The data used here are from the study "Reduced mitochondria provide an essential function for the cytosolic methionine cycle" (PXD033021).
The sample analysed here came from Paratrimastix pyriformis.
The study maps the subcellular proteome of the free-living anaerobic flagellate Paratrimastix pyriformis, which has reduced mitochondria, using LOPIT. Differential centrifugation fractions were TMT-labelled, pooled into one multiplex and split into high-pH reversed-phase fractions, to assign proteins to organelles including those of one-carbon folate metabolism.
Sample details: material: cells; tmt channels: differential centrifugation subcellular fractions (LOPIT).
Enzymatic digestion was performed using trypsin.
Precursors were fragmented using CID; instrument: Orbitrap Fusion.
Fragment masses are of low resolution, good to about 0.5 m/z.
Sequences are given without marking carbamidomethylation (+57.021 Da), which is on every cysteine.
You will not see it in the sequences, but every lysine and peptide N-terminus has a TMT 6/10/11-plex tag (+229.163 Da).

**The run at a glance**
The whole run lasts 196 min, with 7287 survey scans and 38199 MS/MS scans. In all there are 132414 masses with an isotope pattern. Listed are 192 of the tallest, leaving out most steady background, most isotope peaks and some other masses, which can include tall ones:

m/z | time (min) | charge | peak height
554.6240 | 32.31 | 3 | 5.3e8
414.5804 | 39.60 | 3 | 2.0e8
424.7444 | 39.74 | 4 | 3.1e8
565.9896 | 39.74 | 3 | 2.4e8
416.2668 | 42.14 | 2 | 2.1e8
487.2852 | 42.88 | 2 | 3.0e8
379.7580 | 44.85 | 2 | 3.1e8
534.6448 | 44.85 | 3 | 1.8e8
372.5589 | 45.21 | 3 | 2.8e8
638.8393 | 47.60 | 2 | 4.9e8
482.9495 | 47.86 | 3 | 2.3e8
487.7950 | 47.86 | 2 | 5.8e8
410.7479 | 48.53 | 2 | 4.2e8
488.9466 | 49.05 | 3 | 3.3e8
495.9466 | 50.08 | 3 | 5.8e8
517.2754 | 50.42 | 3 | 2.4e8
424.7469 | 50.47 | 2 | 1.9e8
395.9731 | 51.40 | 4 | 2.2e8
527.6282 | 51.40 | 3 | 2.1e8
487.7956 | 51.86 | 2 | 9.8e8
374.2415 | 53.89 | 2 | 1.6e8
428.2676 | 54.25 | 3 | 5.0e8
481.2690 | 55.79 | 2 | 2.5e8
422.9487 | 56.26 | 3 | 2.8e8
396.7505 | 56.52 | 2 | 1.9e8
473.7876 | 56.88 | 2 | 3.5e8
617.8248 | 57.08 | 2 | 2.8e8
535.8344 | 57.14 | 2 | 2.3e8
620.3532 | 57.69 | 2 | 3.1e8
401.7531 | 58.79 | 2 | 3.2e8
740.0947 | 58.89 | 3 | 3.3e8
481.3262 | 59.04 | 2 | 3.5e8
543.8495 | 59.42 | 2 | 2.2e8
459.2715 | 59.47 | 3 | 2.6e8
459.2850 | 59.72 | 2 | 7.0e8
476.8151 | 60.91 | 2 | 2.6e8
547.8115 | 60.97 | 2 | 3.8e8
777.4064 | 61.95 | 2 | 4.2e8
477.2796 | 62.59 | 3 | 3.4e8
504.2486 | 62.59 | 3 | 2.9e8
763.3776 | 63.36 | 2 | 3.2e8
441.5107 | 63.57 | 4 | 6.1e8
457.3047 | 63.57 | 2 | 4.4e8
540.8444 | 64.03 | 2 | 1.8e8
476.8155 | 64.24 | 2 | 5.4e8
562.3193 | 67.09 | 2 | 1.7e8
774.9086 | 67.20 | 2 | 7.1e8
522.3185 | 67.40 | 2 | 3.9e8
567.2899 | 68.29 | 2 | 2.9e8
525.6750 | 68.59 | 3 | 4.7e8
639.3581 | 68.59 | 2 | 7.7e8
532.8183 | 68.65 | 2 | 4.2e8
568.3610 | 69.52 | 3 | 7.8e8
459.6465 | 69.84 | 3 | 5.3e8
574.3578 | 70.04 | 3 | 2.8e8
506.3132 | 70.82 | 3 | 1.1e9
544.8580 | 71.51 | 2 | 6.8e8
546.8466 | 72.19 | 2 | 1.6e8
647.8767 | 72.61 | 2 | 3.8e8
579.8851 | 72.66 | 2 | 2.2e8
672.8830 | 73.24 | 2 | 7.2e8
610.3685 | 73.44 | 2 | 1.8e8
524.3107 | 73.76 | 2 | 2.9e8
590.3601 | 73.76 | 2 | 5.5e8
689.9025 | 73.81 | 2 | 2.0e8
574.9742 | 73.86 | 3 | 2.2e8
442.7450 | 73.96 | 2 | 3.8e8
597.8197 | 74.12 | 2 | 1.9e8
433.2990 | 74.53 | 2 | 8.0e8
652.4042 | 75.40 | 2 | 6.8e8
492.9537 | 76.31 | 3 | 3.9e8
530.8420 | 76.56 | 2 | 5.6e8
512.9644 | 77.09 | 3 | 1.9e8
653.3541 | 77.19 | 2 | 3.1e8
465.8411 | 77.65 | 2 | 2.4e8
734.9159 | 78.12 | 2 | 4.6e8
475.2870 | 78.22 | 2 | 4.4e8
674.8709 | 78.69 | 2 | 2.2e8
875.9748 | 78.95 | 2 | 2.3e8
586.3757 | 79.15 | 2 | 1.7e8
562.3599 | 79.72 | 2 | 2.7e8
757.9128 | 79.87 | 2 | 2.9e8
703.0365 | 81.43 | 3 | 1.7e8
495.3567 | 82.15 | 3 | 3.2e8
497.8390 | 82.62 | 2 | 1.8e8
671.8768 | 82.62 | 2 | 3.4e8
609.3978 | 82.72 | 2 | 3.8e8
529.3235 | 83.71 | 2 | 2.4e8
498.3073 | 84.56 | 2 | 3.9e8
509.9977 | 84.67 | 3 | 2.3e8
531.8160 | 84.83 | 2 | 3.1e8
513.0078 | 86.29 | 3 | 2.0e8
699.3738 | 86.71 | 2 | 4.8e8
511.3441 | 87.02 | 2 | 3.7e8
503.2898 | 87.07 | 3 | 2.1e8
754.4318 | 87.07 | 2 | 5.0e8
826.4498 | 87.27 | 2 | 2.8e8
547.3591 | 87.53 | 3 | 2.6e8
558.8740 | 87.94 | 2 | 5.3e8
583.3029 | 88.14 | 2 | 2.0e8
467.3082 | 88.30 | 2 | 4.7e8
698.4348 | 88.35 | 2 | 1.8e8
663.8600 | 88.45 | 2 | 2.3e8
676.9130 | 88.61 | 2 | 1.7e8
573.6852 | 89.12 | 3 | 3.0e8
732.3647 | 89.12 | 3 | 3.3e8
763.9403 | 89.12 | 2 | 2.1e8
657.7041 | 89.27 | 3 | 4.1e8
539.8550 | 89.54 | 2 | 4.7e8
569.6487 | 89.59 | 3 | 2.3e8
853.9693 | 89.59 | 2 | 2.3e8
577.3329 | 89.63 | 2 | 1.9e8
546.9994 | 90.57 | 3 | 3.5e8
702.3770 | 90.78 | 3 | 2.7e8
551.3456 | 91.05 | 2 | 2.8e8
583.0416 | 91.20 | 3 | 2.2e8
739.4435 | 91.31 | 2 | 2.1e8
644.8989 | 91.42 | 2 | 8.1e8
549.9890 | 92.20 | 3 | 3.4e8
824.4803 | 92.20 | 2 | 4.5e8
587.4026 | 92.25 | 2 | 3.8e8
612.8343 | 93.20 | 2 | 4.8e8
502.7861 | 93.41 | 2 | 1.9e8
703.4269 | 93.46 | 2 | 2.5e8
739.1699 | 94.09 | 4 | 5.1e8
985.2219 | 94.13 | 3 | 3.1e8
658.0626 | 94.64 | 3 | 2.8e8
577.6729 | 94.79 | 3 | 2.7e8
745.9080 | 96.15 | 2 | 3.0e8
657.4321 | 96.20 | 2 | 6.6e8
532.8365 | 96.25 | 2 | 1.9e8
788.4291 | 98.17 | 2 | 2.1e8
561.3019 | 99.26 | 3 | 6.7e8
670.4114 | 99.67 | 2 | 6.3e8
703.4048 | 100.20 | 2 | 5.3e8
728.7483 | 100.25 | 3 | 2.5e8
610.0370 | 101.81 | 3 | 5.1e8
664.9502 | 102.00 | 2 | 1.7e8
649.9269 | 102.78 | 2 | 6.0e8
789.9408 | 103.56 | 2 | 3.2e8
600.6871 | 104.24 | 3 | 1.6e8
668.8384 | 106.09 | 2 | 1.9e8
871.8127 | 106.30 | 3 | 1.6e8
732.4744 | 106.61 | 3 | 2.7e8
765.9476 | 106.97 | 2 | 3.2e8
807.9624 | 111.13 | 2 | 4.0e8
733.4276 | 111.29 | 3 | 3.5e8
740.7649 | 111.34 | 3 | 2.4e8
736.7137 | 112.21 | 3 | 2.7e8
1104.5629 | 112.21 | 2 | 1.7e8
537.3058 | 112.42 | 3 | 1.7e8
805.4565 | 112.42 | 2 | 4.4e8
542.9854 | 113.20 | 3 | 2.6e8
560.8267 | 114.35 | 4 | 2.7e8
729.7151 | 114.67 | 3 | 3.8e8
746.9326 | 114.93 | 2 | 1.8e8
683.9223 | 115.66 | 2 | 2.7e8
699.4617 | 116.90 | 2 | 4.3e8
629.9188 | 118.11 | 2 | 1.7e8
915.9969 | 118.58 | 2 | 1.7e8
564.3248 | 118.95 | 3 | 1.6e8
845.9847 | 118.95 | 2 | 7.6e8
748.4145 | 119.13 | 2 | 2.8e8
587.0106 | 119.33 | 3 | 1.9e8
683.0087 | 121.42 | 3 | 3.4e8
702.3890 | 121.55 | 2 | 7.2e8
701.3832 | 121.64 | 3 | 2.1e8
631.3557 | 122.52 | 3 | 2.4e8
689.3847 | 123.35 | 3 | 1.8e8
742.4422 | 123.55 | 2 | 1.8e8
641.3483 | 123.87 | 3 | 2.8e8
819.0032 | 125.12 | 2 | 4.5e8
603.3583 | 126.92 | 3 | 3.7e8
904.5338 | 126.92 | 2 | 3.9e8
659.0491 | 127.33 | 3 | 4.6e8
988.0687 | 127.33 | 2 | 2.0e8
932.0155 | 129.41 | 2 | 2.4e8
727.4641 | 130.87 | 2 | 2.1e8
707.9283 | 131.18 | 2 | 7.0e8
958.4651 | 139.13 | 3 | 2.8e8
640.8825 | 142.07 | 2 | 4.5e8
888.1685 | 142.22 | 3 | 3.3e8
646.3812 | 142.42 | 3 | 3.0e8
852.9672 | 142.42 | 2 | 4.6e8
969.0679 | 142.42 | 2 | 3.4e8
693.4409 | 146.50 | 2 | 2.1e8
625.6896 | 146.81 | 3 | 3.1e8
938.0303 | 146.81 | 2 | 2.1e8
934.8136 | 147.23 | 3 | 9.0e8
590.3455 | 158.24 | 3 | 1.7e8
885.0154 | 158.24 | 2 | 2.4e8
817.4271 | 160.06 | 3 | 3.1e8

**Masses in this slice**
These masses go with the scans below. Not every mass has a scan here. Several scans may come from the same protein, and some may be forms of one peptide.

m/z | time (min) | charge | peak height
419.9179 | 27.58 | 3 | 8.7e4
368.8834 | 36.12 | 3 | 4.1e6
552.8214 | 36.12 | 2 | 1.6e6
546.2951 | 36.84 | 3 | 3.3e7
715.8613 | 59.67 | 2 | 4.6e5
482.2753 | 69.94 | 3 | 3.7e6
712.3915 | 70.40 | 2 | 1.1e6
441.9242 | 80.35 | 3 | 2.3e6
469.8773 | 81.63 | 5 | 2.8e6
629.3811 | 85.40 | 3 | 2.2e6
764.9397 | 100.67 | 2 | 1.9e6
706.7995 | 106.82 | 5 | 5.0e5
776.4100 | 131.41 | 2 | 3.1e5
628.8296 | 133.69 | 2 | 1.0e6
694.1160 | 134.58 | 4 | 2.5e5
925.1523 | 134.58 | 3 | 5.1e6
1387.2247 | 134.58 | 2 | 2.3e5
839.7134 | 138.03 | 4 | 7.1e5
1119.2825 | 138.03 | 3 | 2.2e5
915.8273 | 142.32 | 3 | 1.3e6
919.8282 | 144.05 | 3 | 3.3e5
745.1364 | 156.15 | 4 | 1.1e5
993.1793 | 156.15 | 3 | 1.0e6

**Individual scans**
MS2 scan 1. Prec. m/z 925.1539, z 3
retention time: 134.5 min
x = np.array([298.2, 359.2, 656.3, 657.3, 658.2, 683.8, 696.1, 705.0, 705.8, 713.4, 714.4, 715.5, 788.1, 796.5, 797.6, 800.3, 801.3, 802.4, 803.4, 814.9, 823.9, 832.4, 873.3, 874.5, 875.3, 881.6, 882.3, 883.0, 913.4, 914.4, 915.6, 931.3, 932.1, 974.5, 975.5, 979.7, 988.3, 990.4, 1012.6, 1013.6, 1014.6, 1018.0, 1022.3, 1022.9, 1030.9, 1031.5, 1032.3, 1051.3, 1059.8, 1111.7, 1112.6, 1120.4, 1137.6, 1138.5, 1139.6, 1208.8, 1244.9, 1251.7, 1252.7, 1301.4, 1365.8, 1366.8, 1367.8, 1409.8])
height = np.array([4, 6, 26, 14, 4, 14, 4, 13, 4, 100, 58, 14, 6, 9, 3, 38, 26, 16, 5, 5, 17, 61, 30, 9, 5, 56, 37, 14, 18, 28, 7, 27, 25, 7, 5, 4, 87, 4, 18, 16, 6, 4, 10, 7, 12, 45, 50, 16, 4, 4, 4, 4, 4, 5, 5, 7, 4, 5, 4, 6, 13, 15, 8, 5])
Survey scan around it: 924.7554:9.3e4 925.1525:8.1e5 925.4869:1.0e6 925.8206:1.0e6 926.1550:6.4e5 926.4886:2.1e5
Best candidate: EALCVATYNNPEAVVLSGPAEALR (0.99)
Protein: 6-deoxyerythronolide-B synthase EryA1 (PAPYR_2110, A0ABQ8UUU9)
Fragment annotation:
y6 656.3
y7 +G 713.4
y8 +S 800.3
y9 +L 913.4
y10 +V 1012.6
y11 +V 1111.7
y14^2+ +PEA 705.0
b6 873.3
b7 +T 974.5
b8 +Y 1137.6
b9 +N 1251.7
b12^2+ +NPE 796.5
b13^2+ +A 832.4
b14^2+ +V 881.6
b15^2+ +V 931.3
b17^2+ +LS 1031.5
y14-H2O^2+ 696.1
y6 13C 657.3
y7 13C 714.4
y8 13C 801.3
b7 13C 975.5
b9 13C 1252.7

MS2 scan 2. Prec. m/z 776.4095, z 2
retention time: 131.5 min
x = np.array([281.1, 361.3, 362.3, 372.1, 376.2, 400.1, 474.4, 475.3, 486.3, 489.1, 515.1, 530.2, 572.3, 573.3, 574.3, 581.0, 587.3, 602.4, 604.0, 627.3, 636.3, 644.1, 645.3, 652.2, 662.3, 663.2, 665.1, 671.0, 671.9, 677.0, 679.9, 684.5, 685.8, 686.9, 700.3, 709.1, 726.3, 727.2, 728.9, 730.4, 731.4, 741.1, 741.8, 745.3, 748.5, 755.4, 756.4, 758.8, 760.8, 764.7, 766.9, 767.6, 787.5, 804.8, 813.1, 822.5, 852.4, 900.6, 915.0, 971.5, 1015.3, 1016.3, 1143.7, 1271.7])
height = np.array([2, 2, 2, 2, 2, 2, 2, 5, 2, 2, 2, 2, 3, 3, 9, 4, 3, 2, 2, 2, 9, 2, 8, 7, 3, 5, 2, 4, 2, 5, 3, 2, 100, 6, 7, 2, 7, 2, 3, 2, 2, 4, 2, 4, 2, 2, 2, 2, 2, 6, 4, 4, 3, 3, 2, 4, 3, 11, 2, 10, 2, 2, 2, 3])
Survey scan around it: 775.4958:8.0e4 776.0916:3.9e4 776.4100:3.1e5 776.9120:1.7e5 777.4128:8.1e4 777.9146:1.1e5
Best candidate: EEVLSLAGDQVY (0.90)
Protein: 6-deoxyerythronolide-B synthase EryA1 (PAPYR_2110, A0ABQ8UUU9)
Fragment annotation:
y2 +VY 281.1
y5 +GDQ 581.0
y6 +A 652.2
y8 +SL 852.4
b3 +EEV 587.3
b4 +L 700.3
b6 +SL 900.6
b7 +A 971.5

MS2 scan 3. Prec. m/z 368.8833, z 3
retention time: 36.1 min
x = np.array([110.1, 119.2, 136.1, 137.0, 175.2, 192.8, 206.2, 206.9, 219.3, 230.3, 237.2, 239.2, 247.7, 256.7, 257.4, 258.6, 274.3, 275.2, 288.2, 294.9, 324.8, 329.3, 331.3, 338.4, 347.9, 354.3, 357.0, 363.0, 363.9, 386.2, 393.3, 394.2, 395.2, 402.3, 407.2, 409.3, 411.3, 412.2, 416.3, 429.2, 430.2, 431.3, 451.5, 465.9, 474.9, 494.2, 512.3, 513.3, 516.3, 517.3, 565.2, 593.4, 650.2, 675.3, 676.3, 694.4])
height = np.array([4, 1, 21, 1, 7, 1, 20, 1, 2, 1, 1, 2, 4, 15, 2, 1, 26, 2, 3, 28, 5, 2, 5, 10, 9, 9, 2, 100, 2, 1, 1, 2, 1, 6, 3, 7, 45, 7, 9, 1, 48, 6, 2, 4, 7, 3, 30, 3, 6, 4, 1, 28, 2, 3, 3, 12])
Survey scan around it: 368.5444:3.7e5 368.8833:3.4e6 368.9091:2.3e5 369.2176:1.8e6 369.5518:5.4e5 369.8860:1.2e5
Best candidate: TVYTHVR (0.99)
Protein: 6-deoxyerythronolide-B synthase EryA1 (PAPYR_2110, A0ABQ8UUU9)
Fragment annotation:
y1 +R 175.2
y2 +V 274.3
y3 +H 411.3
y3^2+ 206.2
y4 +T 512.3
y4^2+ 256.7
y5 +Y 675.3
y5^2+ 338.4
b1 +T 331.3
b2 +V 430.2
b3 +Y 593.4
b4 +T 694.4
b4^2+ 347.9
b5^2+ +H 416.3
b6^2+ +V 465.9
y3-NH3 394.2
a2 402.3
parent-H2O^3+ 363.0
H immonium 110.1
Y immonium 136.1
y3 13C 412.2
b2 13C 431.3
y4 13C 513.3

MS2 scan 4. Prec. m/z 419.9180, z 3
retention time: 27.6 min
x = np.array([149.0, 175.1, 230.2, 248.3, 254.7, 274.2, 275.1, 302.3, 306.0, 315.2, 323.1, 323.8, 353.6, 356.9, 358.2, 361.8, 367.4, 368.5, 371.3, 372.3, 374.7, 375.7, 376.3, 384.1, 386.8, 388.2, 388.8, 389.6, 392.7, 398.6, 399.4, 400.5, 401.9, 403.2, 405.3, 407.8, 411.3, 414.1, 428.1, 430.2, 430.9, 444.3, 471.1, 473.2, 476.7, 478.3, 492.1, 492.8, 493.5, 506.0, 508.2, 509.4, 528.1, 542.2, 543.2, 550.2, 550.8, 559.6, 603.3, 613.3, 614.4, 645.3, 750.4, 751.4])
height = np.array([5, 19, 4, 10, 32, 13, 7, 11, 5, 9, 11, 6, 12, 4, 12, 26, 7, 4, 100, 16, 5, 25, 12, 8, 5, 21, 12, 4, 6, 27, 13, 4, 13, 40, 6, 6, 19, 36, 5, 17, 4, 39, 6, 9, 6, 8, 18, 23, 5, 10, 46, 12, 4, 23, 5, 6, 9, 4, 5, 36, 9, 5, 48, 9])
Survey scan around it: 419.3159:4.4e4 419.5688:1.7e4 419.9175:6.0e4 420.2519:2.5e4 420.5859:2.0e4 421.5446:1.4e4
Best candidate: QLAAHHPVR (0.99)
Protein: 6-deoxyerythronolide-B synthase EryA1 (PAPYR_2110, A0ABQ8UUU9)
Fragment annotation:
y1 +R 175.1
y2 +V 274.2
y3 +P 371.3
y4 +H 508.2
y4^2+ 254.7
y5 +H 645.3
y5^2+ 323.1
b1 +Q 358.2
b4 +LAA 613.3
b5 +H 750.4
b5^2+ 375.7
b6^2+ +H 444.3
b7^2+ +P 492.8
b3 or b8^2+ 542.2
parent-H2O^3+ 414.1
y3 13C 372.3
y4 13C 509.4
b4 13C 614.4
b5 13C 751.4

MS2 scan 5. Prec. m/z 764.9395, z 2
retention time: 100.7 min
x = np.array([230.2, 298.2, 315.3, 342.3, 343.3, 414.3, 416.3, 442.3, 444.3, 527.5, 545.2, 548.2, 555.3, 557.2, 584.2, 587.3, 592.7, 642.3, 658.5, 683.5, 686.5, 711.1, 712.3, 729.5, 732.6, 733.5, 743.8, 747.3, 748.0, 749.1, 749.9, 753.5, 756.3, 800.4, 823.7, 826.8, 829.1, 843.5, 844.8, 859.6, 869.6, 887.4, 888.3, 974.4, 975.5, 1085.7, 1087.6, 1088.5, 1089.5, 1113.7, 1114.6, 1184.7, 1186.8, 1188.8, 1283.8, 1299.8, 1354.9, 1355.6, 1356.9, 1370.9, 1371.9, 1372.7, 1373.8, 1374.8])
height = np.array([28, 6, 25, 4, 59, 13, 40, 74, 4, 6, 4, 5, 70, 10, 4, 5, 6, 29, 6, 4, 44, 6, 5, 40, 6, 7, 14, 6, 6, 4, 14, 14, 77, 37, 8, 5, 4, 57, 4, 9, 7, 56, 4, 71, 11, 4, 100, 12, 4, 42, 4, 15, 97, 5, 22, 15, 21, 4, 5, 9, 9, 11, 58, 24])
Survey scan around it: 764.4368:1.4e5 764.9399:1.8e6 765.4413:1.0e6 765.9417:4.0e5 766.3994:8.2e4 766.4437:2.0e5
Best candidate: LVLMNSPEAVAR (0.99)
Protein: 6-deoxyerythronolide-B synthase EryA1 (PAPYR_2110, A0ABQ8UUU9)
Fragment annotation:
y4 416.3
y5 +E 545.2
y6 +P 642.3
y7 +S 729.5
y8 +N 843.5
y9 +M 974.4
y10 +L 1087.6
y11 +V 1186.8
b1 +L 343.3
b2 +V 442.3
b3 +L 555.3
b4 +M 686.5
b5 +N 800.4
b6 +S 887.4
b8 +PE 1113.7
b9 +A 1184.7
b10 +V 1283.8
b11 +A 1354.9
b6-H2O 869.6
a1 315.3
a2 414.3
a3 527.5
a4 658.5
a6 859.6
a8 1085.7
parent-H2O^2+ 756.3
b6 13C 888.3
y9 13C 975.5
y10 13C 1088.5
b8 13C 1114.6

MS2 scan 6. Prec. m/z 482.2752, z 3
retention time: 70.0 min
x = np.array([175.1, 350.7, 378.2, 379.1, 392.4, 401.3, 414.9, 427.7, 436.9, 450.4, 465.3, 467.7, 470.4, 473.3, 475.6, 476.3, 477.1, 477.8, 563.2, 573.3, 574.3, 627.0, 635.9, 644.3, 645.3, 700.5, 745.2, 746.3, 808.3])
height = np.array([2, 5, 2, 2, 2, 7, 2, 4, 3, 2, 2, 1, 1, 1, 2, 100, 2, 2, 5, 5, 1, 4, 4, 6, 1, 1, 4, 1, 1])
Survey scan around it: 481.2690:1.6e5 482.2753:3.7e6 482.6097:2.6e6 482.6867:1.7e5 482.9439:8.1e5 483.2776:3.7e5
Best candidate: GIYHTAGLLDR (0.99)
Protein: 6-deoxyerythronolide-B synthase EryA1 (PAPYR_2110, A0ABQ8UUU9)
Fragment annotation:
y5 573.3
y6 +A 644.3
y7 +T 745.2
b3 +GIY 563.2
b4^2+ +H 350.7
b5^2+ +T 401.3
b6^2+ +A 436.9
b7^2+ +G 465.3
b10^2+ +LLD 635.9
b6-H2O^2+ 427.7
b10-H2O^2+ 627.0
parent-H2O^3+ 476.3
y5 13C 574.3
y6 13C 645.3
y7 13C 746.3

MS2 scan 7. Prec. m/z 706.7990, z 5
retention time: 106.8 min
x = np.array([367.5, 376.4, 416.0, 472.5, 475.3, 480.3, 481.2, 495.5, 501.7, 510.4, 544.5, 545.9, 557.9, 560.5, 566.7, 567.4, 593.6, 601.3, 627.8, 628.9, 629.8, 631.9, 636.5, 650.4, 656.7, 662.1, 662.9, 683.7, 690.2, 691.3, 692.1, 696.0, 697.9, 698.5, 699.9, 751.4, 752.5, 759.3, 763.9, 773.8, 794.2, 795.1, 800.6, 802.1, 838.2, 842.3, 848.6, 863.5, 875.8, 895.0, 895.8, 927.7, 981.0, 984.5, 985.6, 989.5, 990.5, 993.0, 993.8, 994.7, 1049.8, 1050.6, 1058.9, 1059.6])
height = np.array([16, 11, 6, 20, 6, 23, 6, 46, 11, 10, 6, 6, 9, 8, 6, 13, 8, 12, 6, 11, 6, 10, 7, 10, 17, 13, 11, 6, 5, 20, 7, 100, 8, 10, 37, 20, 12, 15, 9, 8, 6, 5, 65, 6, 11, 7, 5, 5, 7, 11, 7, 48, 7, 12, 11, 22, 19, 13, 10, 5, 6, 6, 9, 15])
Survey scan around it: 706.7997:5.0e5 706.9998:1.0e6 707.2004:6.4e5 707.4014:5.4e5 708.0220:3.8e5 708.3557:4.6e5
Best candidate: LHIGTPGNLGTLRPVATGMPVQTPGPHDVLVR (0.90)
Protein: 6-deoxyerythronolide-B synthase EryA1 (PAPYR_2110, A0ABQ8UUU9)
Fragment annotation:
y5 601.3
y9 989.5
y9^2+ 495.5
y10^2+ +T 545.9
y15^2+ 802.1
y23^3+ 800.6
y26^3+ +GNL 895.0
b2 +LH 480.3
b4 +IG 650.4
b5 +T 751.4
b5^2+ 376.4
b6 +P 848.6
b8^2+ +GN 510.4
b18^2+ 993.0
b19^2+ +M 1058.9
b2 13C 481.2
b5 13C 752.5

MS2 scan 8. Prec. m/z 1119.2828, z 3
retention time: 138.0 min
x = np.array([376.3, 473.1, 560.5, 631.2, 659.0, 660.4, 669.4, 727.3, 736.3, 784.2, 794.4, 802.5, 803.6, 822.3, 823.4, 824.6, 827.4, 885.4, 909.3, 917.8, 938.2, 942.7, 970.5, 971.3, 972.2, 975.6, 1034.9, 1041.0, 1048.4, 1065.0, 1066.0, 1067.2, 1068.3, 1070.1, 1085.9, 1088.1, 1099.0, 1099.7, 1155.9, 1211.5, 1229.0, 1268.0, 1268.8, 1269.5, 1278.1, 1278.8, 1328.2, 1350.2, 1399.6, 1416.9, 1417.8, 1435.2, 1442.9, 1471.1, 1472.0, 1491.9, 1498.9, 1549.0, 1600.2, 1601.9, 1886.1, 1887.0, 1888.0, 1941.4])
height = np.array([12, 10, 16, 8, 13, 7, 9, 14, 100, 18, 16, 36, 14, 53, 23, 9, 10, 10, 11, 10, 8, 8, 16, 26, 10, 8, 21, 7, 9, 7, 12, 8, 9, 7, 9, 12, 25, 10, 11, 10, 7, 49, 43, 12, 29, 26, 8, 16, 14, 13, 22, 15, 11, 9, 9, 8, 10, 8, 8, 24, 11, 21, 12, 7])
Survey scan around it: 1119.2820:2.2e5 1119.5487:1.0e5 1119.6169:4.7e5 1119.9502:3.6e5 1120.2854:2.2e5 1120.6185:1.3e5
Best candidate: DQWYPQLGAGAPAWDKPVDIEAIK (0.99)
Protein: 6-deoxyerythronolide-B synthase EryA1 (PAPYR_2110, A0ABQ8UUU9)
Fragment annotation:
y1 +K 376.3
y3 +AI 560.5
y5 +IE 802.5
y6 +D 917.8
y9 +KPV 1471.1
y9^2+ 736.3
y13^2+ 970.5
y15^2+ +GA 1034.9
y16^2+ +A 1070.1
y17^2+ +G 1099.0
y20^2+ +PQL 1268.0
b2 +DQ 473.1
b4 +WY 822.3
b11 1416.9
b15 1886.1
b19^2+ 1278.1
a3 631.2
a4 794.4
y5 13C 803.6
b4 13C 823.4
y9 13C 1472.0

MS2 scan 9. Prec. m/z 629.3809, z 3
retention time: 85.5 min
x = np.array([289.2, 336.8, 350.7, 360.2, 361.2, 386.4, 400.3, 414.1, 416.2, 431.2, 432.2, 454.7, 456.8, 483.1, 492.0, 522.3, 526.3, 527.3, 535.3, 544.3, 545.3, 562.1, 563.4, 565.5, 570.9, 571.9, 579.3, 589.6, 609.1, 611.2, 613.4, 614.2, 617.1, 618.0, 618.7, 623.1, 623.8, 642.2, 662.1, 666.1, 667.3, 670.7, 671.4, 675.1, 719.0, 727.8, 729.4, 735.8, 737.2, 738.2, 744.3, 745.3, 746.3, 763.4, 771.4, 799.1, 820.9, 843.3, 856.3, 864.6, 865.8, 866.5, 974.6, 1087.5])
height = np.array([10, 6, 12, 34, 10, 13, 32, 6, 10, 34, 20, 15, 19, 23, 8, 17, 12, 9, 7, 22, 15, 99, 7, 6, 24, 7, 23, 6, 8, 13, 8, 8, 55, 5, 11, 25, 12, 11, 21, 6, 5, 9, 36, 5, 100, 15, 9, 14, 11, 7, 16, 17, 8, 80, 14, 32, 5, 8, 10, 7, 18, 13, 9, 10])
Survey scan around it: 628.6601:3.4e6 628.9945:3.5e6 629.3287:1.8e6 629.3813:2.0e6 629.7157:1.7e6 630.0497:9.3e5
Relative to scan 5, this peptide measures about 357.26 Da heavier. The peaks in common include that scan's y4, y6, y7, y8, y9 and y10.
Best candidate: KLVLMNSPEAVAR (0.99)
Protein: 6-deoxyerythronolide-B synthase EryA1 (PAPYR_2110, A0ABQ8UUU9)
Fragment annotation:
y4 416.2
y6 +PE 642.2
y7 +S 729.4
y8 +N 843.3
y9 +M 974.6
y10 +L 1087.5
y10^2+ 544.3
b2^2+ +KL 350.7
b3^2+ +V 400.3
b4^2+ +L 456.8
b5^2+ +M 522.3
b6^2+ +N 579.3
b7^2+ +S 623.1
b8^2+ +P 671.4
b9^2+ +E 735.8
b11^2+ +AV 820.9
y10-H2O^2+ 535.3
b10^2+ or a3 771.4

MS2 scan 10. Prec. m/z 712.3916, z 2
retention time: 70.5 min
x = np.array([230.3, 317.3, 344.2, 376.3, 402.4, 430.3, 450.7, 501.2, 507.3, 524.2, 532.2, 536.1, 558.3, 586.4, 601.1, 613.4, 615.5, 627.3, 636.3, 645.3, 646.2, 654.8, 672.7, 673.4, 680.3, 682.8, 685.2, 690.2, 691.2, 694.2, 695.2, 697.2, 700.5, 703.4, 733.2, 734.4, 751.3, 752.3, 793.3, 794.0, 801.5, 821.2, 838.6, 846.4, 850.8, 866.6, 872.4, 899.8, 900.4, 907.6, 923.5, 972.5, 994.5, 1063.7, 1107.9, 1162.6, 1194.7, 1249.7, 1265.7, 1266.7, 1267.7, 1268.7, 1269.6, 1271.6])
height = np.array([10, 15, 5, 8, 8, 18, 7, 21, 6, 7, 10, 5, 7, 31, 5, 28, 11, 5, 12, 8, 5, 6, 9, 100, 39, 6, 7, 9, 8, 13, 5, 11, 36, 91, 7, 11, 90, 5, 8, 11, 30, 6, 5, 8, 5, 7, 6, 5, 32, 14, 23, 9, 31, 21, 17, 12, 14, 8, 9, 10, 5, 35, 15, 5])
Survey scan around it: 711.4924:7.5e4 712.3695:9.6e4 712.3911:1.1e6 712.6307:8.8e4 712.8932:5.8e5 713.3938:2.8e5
Best candidate: SLAGDQVYVSR (0.99)
Protein: 6-deoxyerythronolide-B synthase EryA1 (PAPYR_2110, A0ABQ8UUU9)
Fragment annotation:
y4 524.2
y6 +QV 751.3
y6^2+ 376.3
y7 +D 866.6
y8 +G 923.5
y9 +A 994.5
y10 +L 1107.9
b1 +S 317.3
b2 +L 430.3
b3 +A 501.2
b4 +G 558.3
b5 +D 673.4
b6 +Q 801.5
b7 +V 900.4
b8 +Y 1063.7
b9 +V 1162.6
b10 +S 1249.7
y3-NH3 344.2
y4-NH3 507.3
y6-NH3 734.4
a2 402.4
parent-H2O^2+ 703.4
y6 13C 752.3

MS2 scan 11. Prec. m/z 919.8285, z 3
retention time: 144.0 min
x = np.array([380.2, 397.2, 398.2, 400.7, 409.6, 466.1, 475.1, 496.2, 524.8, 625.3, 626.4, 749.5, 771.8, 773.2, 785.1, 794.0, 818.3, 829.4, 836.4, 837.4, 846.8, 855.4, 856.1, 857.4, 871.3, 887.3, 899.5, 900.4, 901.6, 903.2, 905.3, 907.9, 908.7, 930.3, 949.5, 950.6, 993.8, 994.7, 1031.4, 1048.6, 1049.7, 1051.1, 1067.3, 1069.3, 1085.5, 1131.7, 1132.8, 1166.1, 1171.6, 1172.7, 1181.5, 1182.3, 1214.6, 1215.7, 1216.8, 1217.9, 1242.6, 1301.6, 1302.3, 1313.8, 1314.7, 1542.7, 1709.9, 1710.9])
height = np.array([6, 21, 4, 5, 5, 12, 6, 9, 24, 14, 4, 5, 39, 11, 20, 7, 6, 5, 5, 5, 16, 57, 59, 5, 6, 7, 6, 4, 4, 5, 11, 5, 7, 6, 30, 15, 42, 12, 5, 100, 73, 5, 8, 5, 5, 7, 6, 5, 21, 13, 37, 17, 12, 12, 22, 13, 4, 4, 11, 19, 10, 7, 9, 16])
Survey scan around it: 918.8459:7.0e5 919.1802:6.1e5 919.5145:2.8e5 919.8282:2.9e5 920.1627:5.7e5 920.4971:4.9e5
Best candidate: LYQTTLVPAPTTAGENVFEVQIH (0.99)
Protein: 6-deoxyerythronolide-B synthase EryA1 (PAPYR_2110, A0ABQ8UUU9)
Fragment annotation:
y3 +QIH 397.2
y4 +V 496.2
y5 +E 625.3
y10 1171.6
y11 +A 1242.6
y14^2+ +PTT 771.8
y16 +PA 1709.9
y16^2+ 855.4
y17^2+ +V 905.3
b5 836.4
b6 +L 949.5
b7 +V 1048.6
b7^2+ 524.8
b9 +PA 1216.8
b10 +P 1313.8
b13^2+ +TTA 794.0
b17^2+ 993.8
b18^2+ +F 1067.3
b19^2+ +E 1131.7
b20^2+ +V 1181.5
b22^2+ +QI 1301.6
y3-NH3 380.2
b12-H2O^2+ 749.5
b13-H2O^2+ 785.1
y3 13C 398.2
y5 13C 626.4
b6 13C 950.6
b7 13C 1049.7
y10 13C 1172.7
b9 13C 1217.9
b10 13C 1314.7

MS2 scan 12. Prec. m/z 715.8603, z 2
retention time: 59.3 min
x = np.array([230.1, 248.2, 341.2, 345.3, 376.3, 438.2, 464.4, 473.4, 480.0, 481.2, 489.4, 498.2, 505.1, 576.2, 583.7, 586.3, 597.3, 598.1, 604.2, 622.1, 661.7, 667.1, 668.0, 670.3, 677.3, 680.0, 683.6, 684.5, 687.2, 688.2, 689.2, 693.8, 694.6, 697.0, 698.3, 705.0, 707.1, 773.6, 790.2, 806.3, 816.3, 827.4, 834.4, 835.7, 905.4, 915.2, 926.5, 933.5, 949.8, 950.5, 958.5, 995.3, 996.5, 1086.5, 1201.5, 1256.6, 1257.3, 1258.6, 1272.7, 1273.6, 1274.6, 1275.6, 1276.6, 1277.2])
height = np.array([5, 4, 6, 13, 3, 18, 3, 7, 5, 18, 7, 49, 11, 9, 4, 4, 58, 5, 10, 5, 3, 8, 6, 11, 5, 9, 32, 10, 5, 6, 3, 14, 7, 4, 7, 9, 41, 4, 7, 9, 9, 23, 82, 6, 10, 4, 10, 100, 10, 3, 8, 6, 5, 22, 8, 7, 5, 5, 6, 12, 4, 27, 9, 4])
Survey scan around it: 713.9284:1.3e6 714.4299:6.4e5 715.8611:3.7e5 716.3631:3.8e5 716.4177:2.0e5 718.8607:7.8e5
Best candidate: DCVTEVPPER (0.99)
Protein: 6-deoxyerythronolide-B synthase EryA1 (PAPYR_2110, A0ABQ8UUU9)
Fragment annotation:
y4 498.2
y5 +V 597.3
y7 +TE 827.4
y8 +V 926.5
y9 +C 1086.5
b1 +D 345.3
b2 +C 505.1
b3 +V 604.2
b5 +TE 834.4
b6 +V 933.5
b9 +PPE 1256.6
y4-NH3 481.2
b3-H2O 586.3
b4-H2O 687.2
b5-H2O 816.3
a3 576.2
a4 677.3
a5 806.3
a6 905.4
parent-H2O^2+ 707.1
y5 13C 598.1

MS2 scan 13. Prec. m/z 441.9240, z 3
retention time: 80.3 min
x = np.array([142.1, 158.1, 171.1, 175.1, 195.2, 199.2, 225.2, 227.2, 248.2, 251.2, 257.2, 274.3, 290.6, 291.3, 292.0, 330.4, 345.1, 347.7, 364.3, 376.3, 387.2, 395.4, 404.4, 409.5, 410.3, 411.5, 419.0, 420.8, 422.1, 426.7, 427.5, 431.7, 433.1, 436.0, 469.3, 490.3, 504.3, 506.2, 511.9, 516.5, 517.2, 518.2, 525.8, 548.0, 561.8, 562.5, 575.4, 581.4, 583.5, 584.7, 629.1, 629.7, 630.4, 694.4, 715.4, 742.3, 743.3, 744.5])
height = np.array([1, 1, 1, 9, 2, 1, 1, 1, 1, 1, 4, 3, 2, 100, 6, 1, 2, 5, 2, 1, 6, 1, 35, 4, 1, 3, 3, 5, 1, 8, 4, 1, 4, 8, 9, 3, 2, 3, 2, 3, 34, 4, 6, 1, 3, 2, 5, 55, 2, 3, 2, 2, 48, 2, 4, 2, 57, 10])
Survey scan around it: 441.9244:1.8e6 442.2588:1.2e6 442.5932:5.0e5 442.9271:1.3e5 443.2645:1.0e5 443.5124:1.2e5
Best candidate: DGDLIHGLVR (0.99)
Protein: 6-deoxyerythronolide-B synthase EryA1 (PAPYR_2110, A0ABQ8UUU9)
Fragment annotation:
y1 +R 175.1
y2 +V 274.3
y3 +L 387.2
y5 +HG 581.4
y5^2+ 291.3
y6^2+ +I 347.7
y7^2+ +L 404.4
y9^2+ +GD 490.3
b3 +DGD 517.2
b4 +L 630.4
b5 +I 743.3
b7^2+ +HG 469.3
b8^2+ +L 525.8
b9^2+ +V 575.4
y2-NH3 257.2
parent-H2O^3+ 436.0
b3 13C 518.2
b5 13C 744.5

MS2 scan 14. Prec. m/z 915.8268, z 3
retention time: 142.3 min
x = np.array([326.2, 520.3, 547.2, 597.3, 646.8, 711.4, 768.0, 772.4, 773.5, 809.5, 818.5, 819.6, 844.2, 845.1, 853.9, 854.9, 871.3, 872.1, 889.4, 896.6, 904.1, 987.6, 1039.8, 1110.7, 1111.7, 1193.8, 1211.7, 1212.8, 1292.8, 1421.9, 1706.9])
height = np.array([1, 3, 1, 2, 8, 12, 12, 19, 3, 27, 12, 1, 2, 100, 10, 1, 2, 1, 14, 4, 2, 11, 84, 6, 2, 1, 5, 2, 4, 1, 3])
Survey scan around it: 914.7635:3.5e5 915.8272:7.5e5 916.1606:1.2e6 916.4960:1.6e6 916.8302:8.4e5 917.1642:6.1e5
Best candidate: FGLVYSPEAVEITAPAVPGATAAER (0.99)
Protein: 6-deoxyerythronolide-B synthase EryA1 (PAPYR_2110, A0ABQ8UUU9)
Fragment annotation:
y8 772.4
y9 +V 871.3
y11 +PA 1039.8
y11^2+ 520.3
y12 +A 1110.7
y13 +T 1211.7
b5 809.5
b6 +S 896.6
b10 1292.8
b11 +E 1421.9
b11^2+ 711.4
b13^2+ +IT 818.5
b14 +A 1706.9
b14^2+ 853.9
b17^2+ +PAV 987.6
b14-H2O^2+ 845.1
b10^2+ or b4 646.8
b12^2+ or y16-H2O^2+ 768.0
y8 13C 773.5
y9 13C 872.1
y12 13C 1111.7
y13 13C 1212.8

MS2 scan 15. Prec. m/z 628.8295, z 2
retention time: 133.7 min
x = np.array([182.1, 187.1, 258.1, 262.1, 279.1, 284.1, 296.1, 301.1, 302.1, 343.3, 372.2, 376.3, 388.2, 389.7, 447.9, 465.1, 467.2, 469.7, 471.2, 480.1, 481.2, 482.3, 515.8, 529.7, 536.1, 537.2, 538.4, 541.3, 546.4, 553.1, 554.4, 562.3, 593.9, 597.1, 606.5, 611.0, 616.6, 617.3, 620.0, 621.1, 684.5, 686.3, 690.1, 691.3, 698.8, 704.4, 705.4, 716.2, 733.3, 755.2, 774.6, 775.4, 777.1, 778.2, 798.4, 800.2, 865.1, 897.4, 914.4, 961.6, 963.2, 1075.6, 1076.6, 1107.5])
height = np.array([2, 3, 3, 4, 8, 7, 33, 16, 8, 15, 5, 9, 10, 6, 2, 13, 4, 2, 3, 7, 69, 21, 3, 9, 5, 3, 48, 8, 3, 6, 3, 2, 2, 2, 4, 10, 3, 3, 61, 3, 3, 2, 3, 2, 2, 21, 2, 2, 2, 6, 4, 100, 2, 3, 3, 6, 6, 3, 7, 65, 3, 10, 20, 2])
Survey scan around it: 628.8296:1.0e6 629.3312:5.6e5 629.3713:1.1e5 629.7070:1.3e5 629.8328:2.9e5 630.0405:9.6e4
Best candidate: LPTYAWNY (0.99)
Protein: 6-deoxyerythronolide-B synthase EryA1 (PAPYR_2110, A0ABQ8UUU9)
Fragment annotation:
y1 +Y 182.1
y2 +N 296.1
y3 +W 482.3
y7 914.4
b1 +L 343.3
b3 +PT 541.3
b4 +Y 704.4
b5 +A 775.4
b6 +W 961.6
b7 +N 1075.6
y2-NH3 279.1
y3-NH3 465.1
y4-NH3 536.1
y6-NH3 800.2
y7-NH3 897.4
parent-H2O^2+ 620.0
b4 13C 705.4

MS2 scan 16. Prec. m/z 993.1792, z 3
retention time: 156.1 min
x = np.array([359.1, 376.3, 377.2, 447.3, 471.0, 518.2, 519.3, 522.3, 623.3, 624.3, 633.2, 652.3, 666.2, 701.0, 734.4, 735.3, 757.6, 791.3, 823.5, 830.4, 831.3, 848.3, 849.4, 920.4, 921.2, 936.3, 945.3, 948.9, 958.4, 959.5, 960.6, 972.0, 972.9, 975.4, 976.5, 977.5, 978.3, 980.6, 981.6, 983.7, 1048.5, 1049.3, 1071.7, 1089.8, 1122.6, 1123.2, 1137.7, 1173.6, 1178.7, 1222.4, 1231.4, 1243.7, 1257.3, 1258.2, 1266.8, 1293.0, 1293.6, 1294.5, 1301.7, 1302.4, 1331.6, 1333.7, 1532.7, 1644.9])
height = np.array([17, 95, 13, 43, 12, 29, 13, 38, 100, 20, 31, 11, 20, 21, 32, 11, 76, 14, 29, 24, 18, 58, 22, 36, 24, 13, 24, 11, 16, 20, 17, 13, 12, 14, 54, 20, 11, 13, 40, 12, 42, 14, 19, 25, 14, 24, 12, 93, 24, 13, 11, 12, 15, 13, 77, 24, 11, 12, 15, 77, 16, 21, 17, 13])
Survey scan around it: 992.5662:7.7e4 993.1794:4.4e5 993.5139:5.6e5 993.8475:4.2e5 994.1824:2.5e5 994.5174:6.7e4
Best candidate: EYTPAEAGPWSLLDELQNTDAAK (0.99)
Protein: 6-deoxyerythronolide-B synthase EryA1 (PAPYR_2110, A0ABQ8UUU9)
Fragment annotation:
y1 +K 376.3
y2 +A 447.3
y3 +A 518.2
y4 +D 633.2
y5 +T 734.4
y6 +N 848.3
y7 +Q 976.5
y10 +DEL 1333.7
b1 +E 359.1
b2 +Y 522.3
b3 +T 623.3
b5 +PA 791.3
b6 +E 920.4
b8 +AG 1048.5
b10 +PW 1331.6
b13 +SLL 1644.9
b18^2+ 1122.6
b19^2+ +T 1173.6
y6-H2O 830.4
y7-H2O 958.4
y7-NH3 959.5
b11-H2O^2+ 701.0
b12-H2O^2+ 757.6
b21-H2O^2+ 1257.3
y1 13C 377.2
y3 13C 519.3
b3 13C 624.3
y5 13C 735.3
y6 13C 849.4
y7 13C 977.5
b8 13C 1049.3

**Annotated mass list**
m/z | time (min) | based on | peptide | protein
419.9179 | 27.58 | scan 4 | QLAAHHPVR | 6-deoxyerythronolide-B synthase EryA1 (A0ABQ8UUU9)
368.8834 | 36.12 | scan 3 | TVYTHVR | 6-deoxyerythronolide-B synthase EryA1 (A0ABQ8UUU9)
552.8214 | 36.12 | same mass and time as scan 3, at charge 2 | TVYTHVR | 6-deoxyerythronolide-B synthase EryA1 (A0ABQ8UUU9)
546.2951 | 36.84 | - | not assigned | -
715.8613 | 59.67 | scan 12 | DCVTEVPPER | 6-deoxyerythronolide-B synthase EryA1 (A0ABQ8UUU9)
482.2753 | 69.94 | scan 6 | GIYHTAGLLDR | 6-deoxyerythronolide-B synthase EryA1 (A0ABQ8UUU9)
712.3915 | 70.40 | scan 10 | SLAGDQVYVSR | 6-deoxyerythronolide-B synthase EryA1 (A0ABQ8UUU9)
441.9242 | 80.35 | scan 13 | DGDLIHGLVR | 6-deoxyerythronolide-B synthase EryA1 (A0ABQ8UUU9)
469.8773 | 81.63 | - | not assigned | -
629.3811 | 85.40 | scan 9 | KLVLMNSPEAVAR | 6-deoxyerythronolide-B synthase EryA1 (A0ABQ8UUU9)
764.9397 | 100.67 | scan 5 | LVLMNSPEAVAR | 6-deoxyerythronolide-B synthase EryA1 (A0ABQ8UUU9)
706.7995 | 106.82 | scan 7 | LHIGTPGNLGTLRPVATGMPVQTPGPHDVLVR | 6-deoxyerythronolide-B synthase EryA1 (A0ABQ8UUU9)
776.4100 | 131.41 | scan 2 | EEVLSLAGDQVY | 6-deoxyerythronolide-B synthase EryA1 (A0ABQ8UUU9)
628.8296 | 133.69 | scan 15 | LPTYAWNY | 6-deoxyerythronolide-B synthase EryA1 (A0ABQ8UUU9)
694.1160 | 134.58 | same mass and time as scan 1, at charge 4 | EALCVATYNNPEAVVLSGPAEALR | 6-deoxyerythronolide-B synthase EryA1 (A0ABQ8UUU9)
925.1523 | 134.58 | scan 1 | EALCVATYNNPEAVVLSGPAEALR | 6-deoxyerythronolide-B synthase EryA1 (A0ABQ8UUU9)
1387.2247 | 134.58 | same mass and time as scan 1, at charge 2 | EALCVATYNNPEAVVLSGPAEALR | 6-deoxyerythronolide-B synthase EryA1 (A0ABQ8UUU9)
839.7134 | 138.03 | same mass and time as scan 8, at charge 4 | DQWYPQLGAGAPAWDKPVDIEAIK | 6-deoxyerythronolide-B synthase EryA1 (A0ABQ8UUU9)
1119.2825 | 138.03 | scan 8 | DQWYPQLGAGAPAWDKPVDIEAIK | 6-deoxyerythronolide-B synthase EryA1 (A0ABQ8UUU9)
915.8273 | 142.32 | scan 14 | FGLVYSPEAVEITAPAVPGATAAER | 6-deoxyerythronolide-B synthase EryA1 (A0ABQ8UUU9)
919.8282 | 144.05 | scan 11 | LYQTTLVPAPTTAGENVFEVQIH | 6-deoxyerythronolide-B synthase EryA1 (A0ABQ8UUU9)
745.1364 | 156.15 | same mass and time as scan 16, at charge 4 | EYTPAEAGPWSLLDELQNTDAAK | 6-deoxyerythronolide-B synthase EryA1 (A0ABQ8UUU9)
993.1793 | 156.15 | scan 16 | EYTPAEAGPWSLLDELQNTDAAK | 6-deoxyerythronolide-B synthase EryA1 (A0ABQ8UUU9)

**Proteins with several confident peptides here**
- Scans 1, 2, 3, 4, 5, 6, 7, 8, 9, 10, 11, 12, 13, 14, 15 and 16: 16 peptides of 6-deoxyerythronolide-B synthase EryA1 (PAPYR_2110, A0ABQ8UUU9). These scans cover residues 2136-2159, 2173-2181, 2301-2325, 2458-2467, 2680-2689, 3022-3044, 3145-3168, 3341-3348, 3488-3510, 3566-3589, 3693-3699, 4015-4029 and 4056-4087 of its 6229 residues.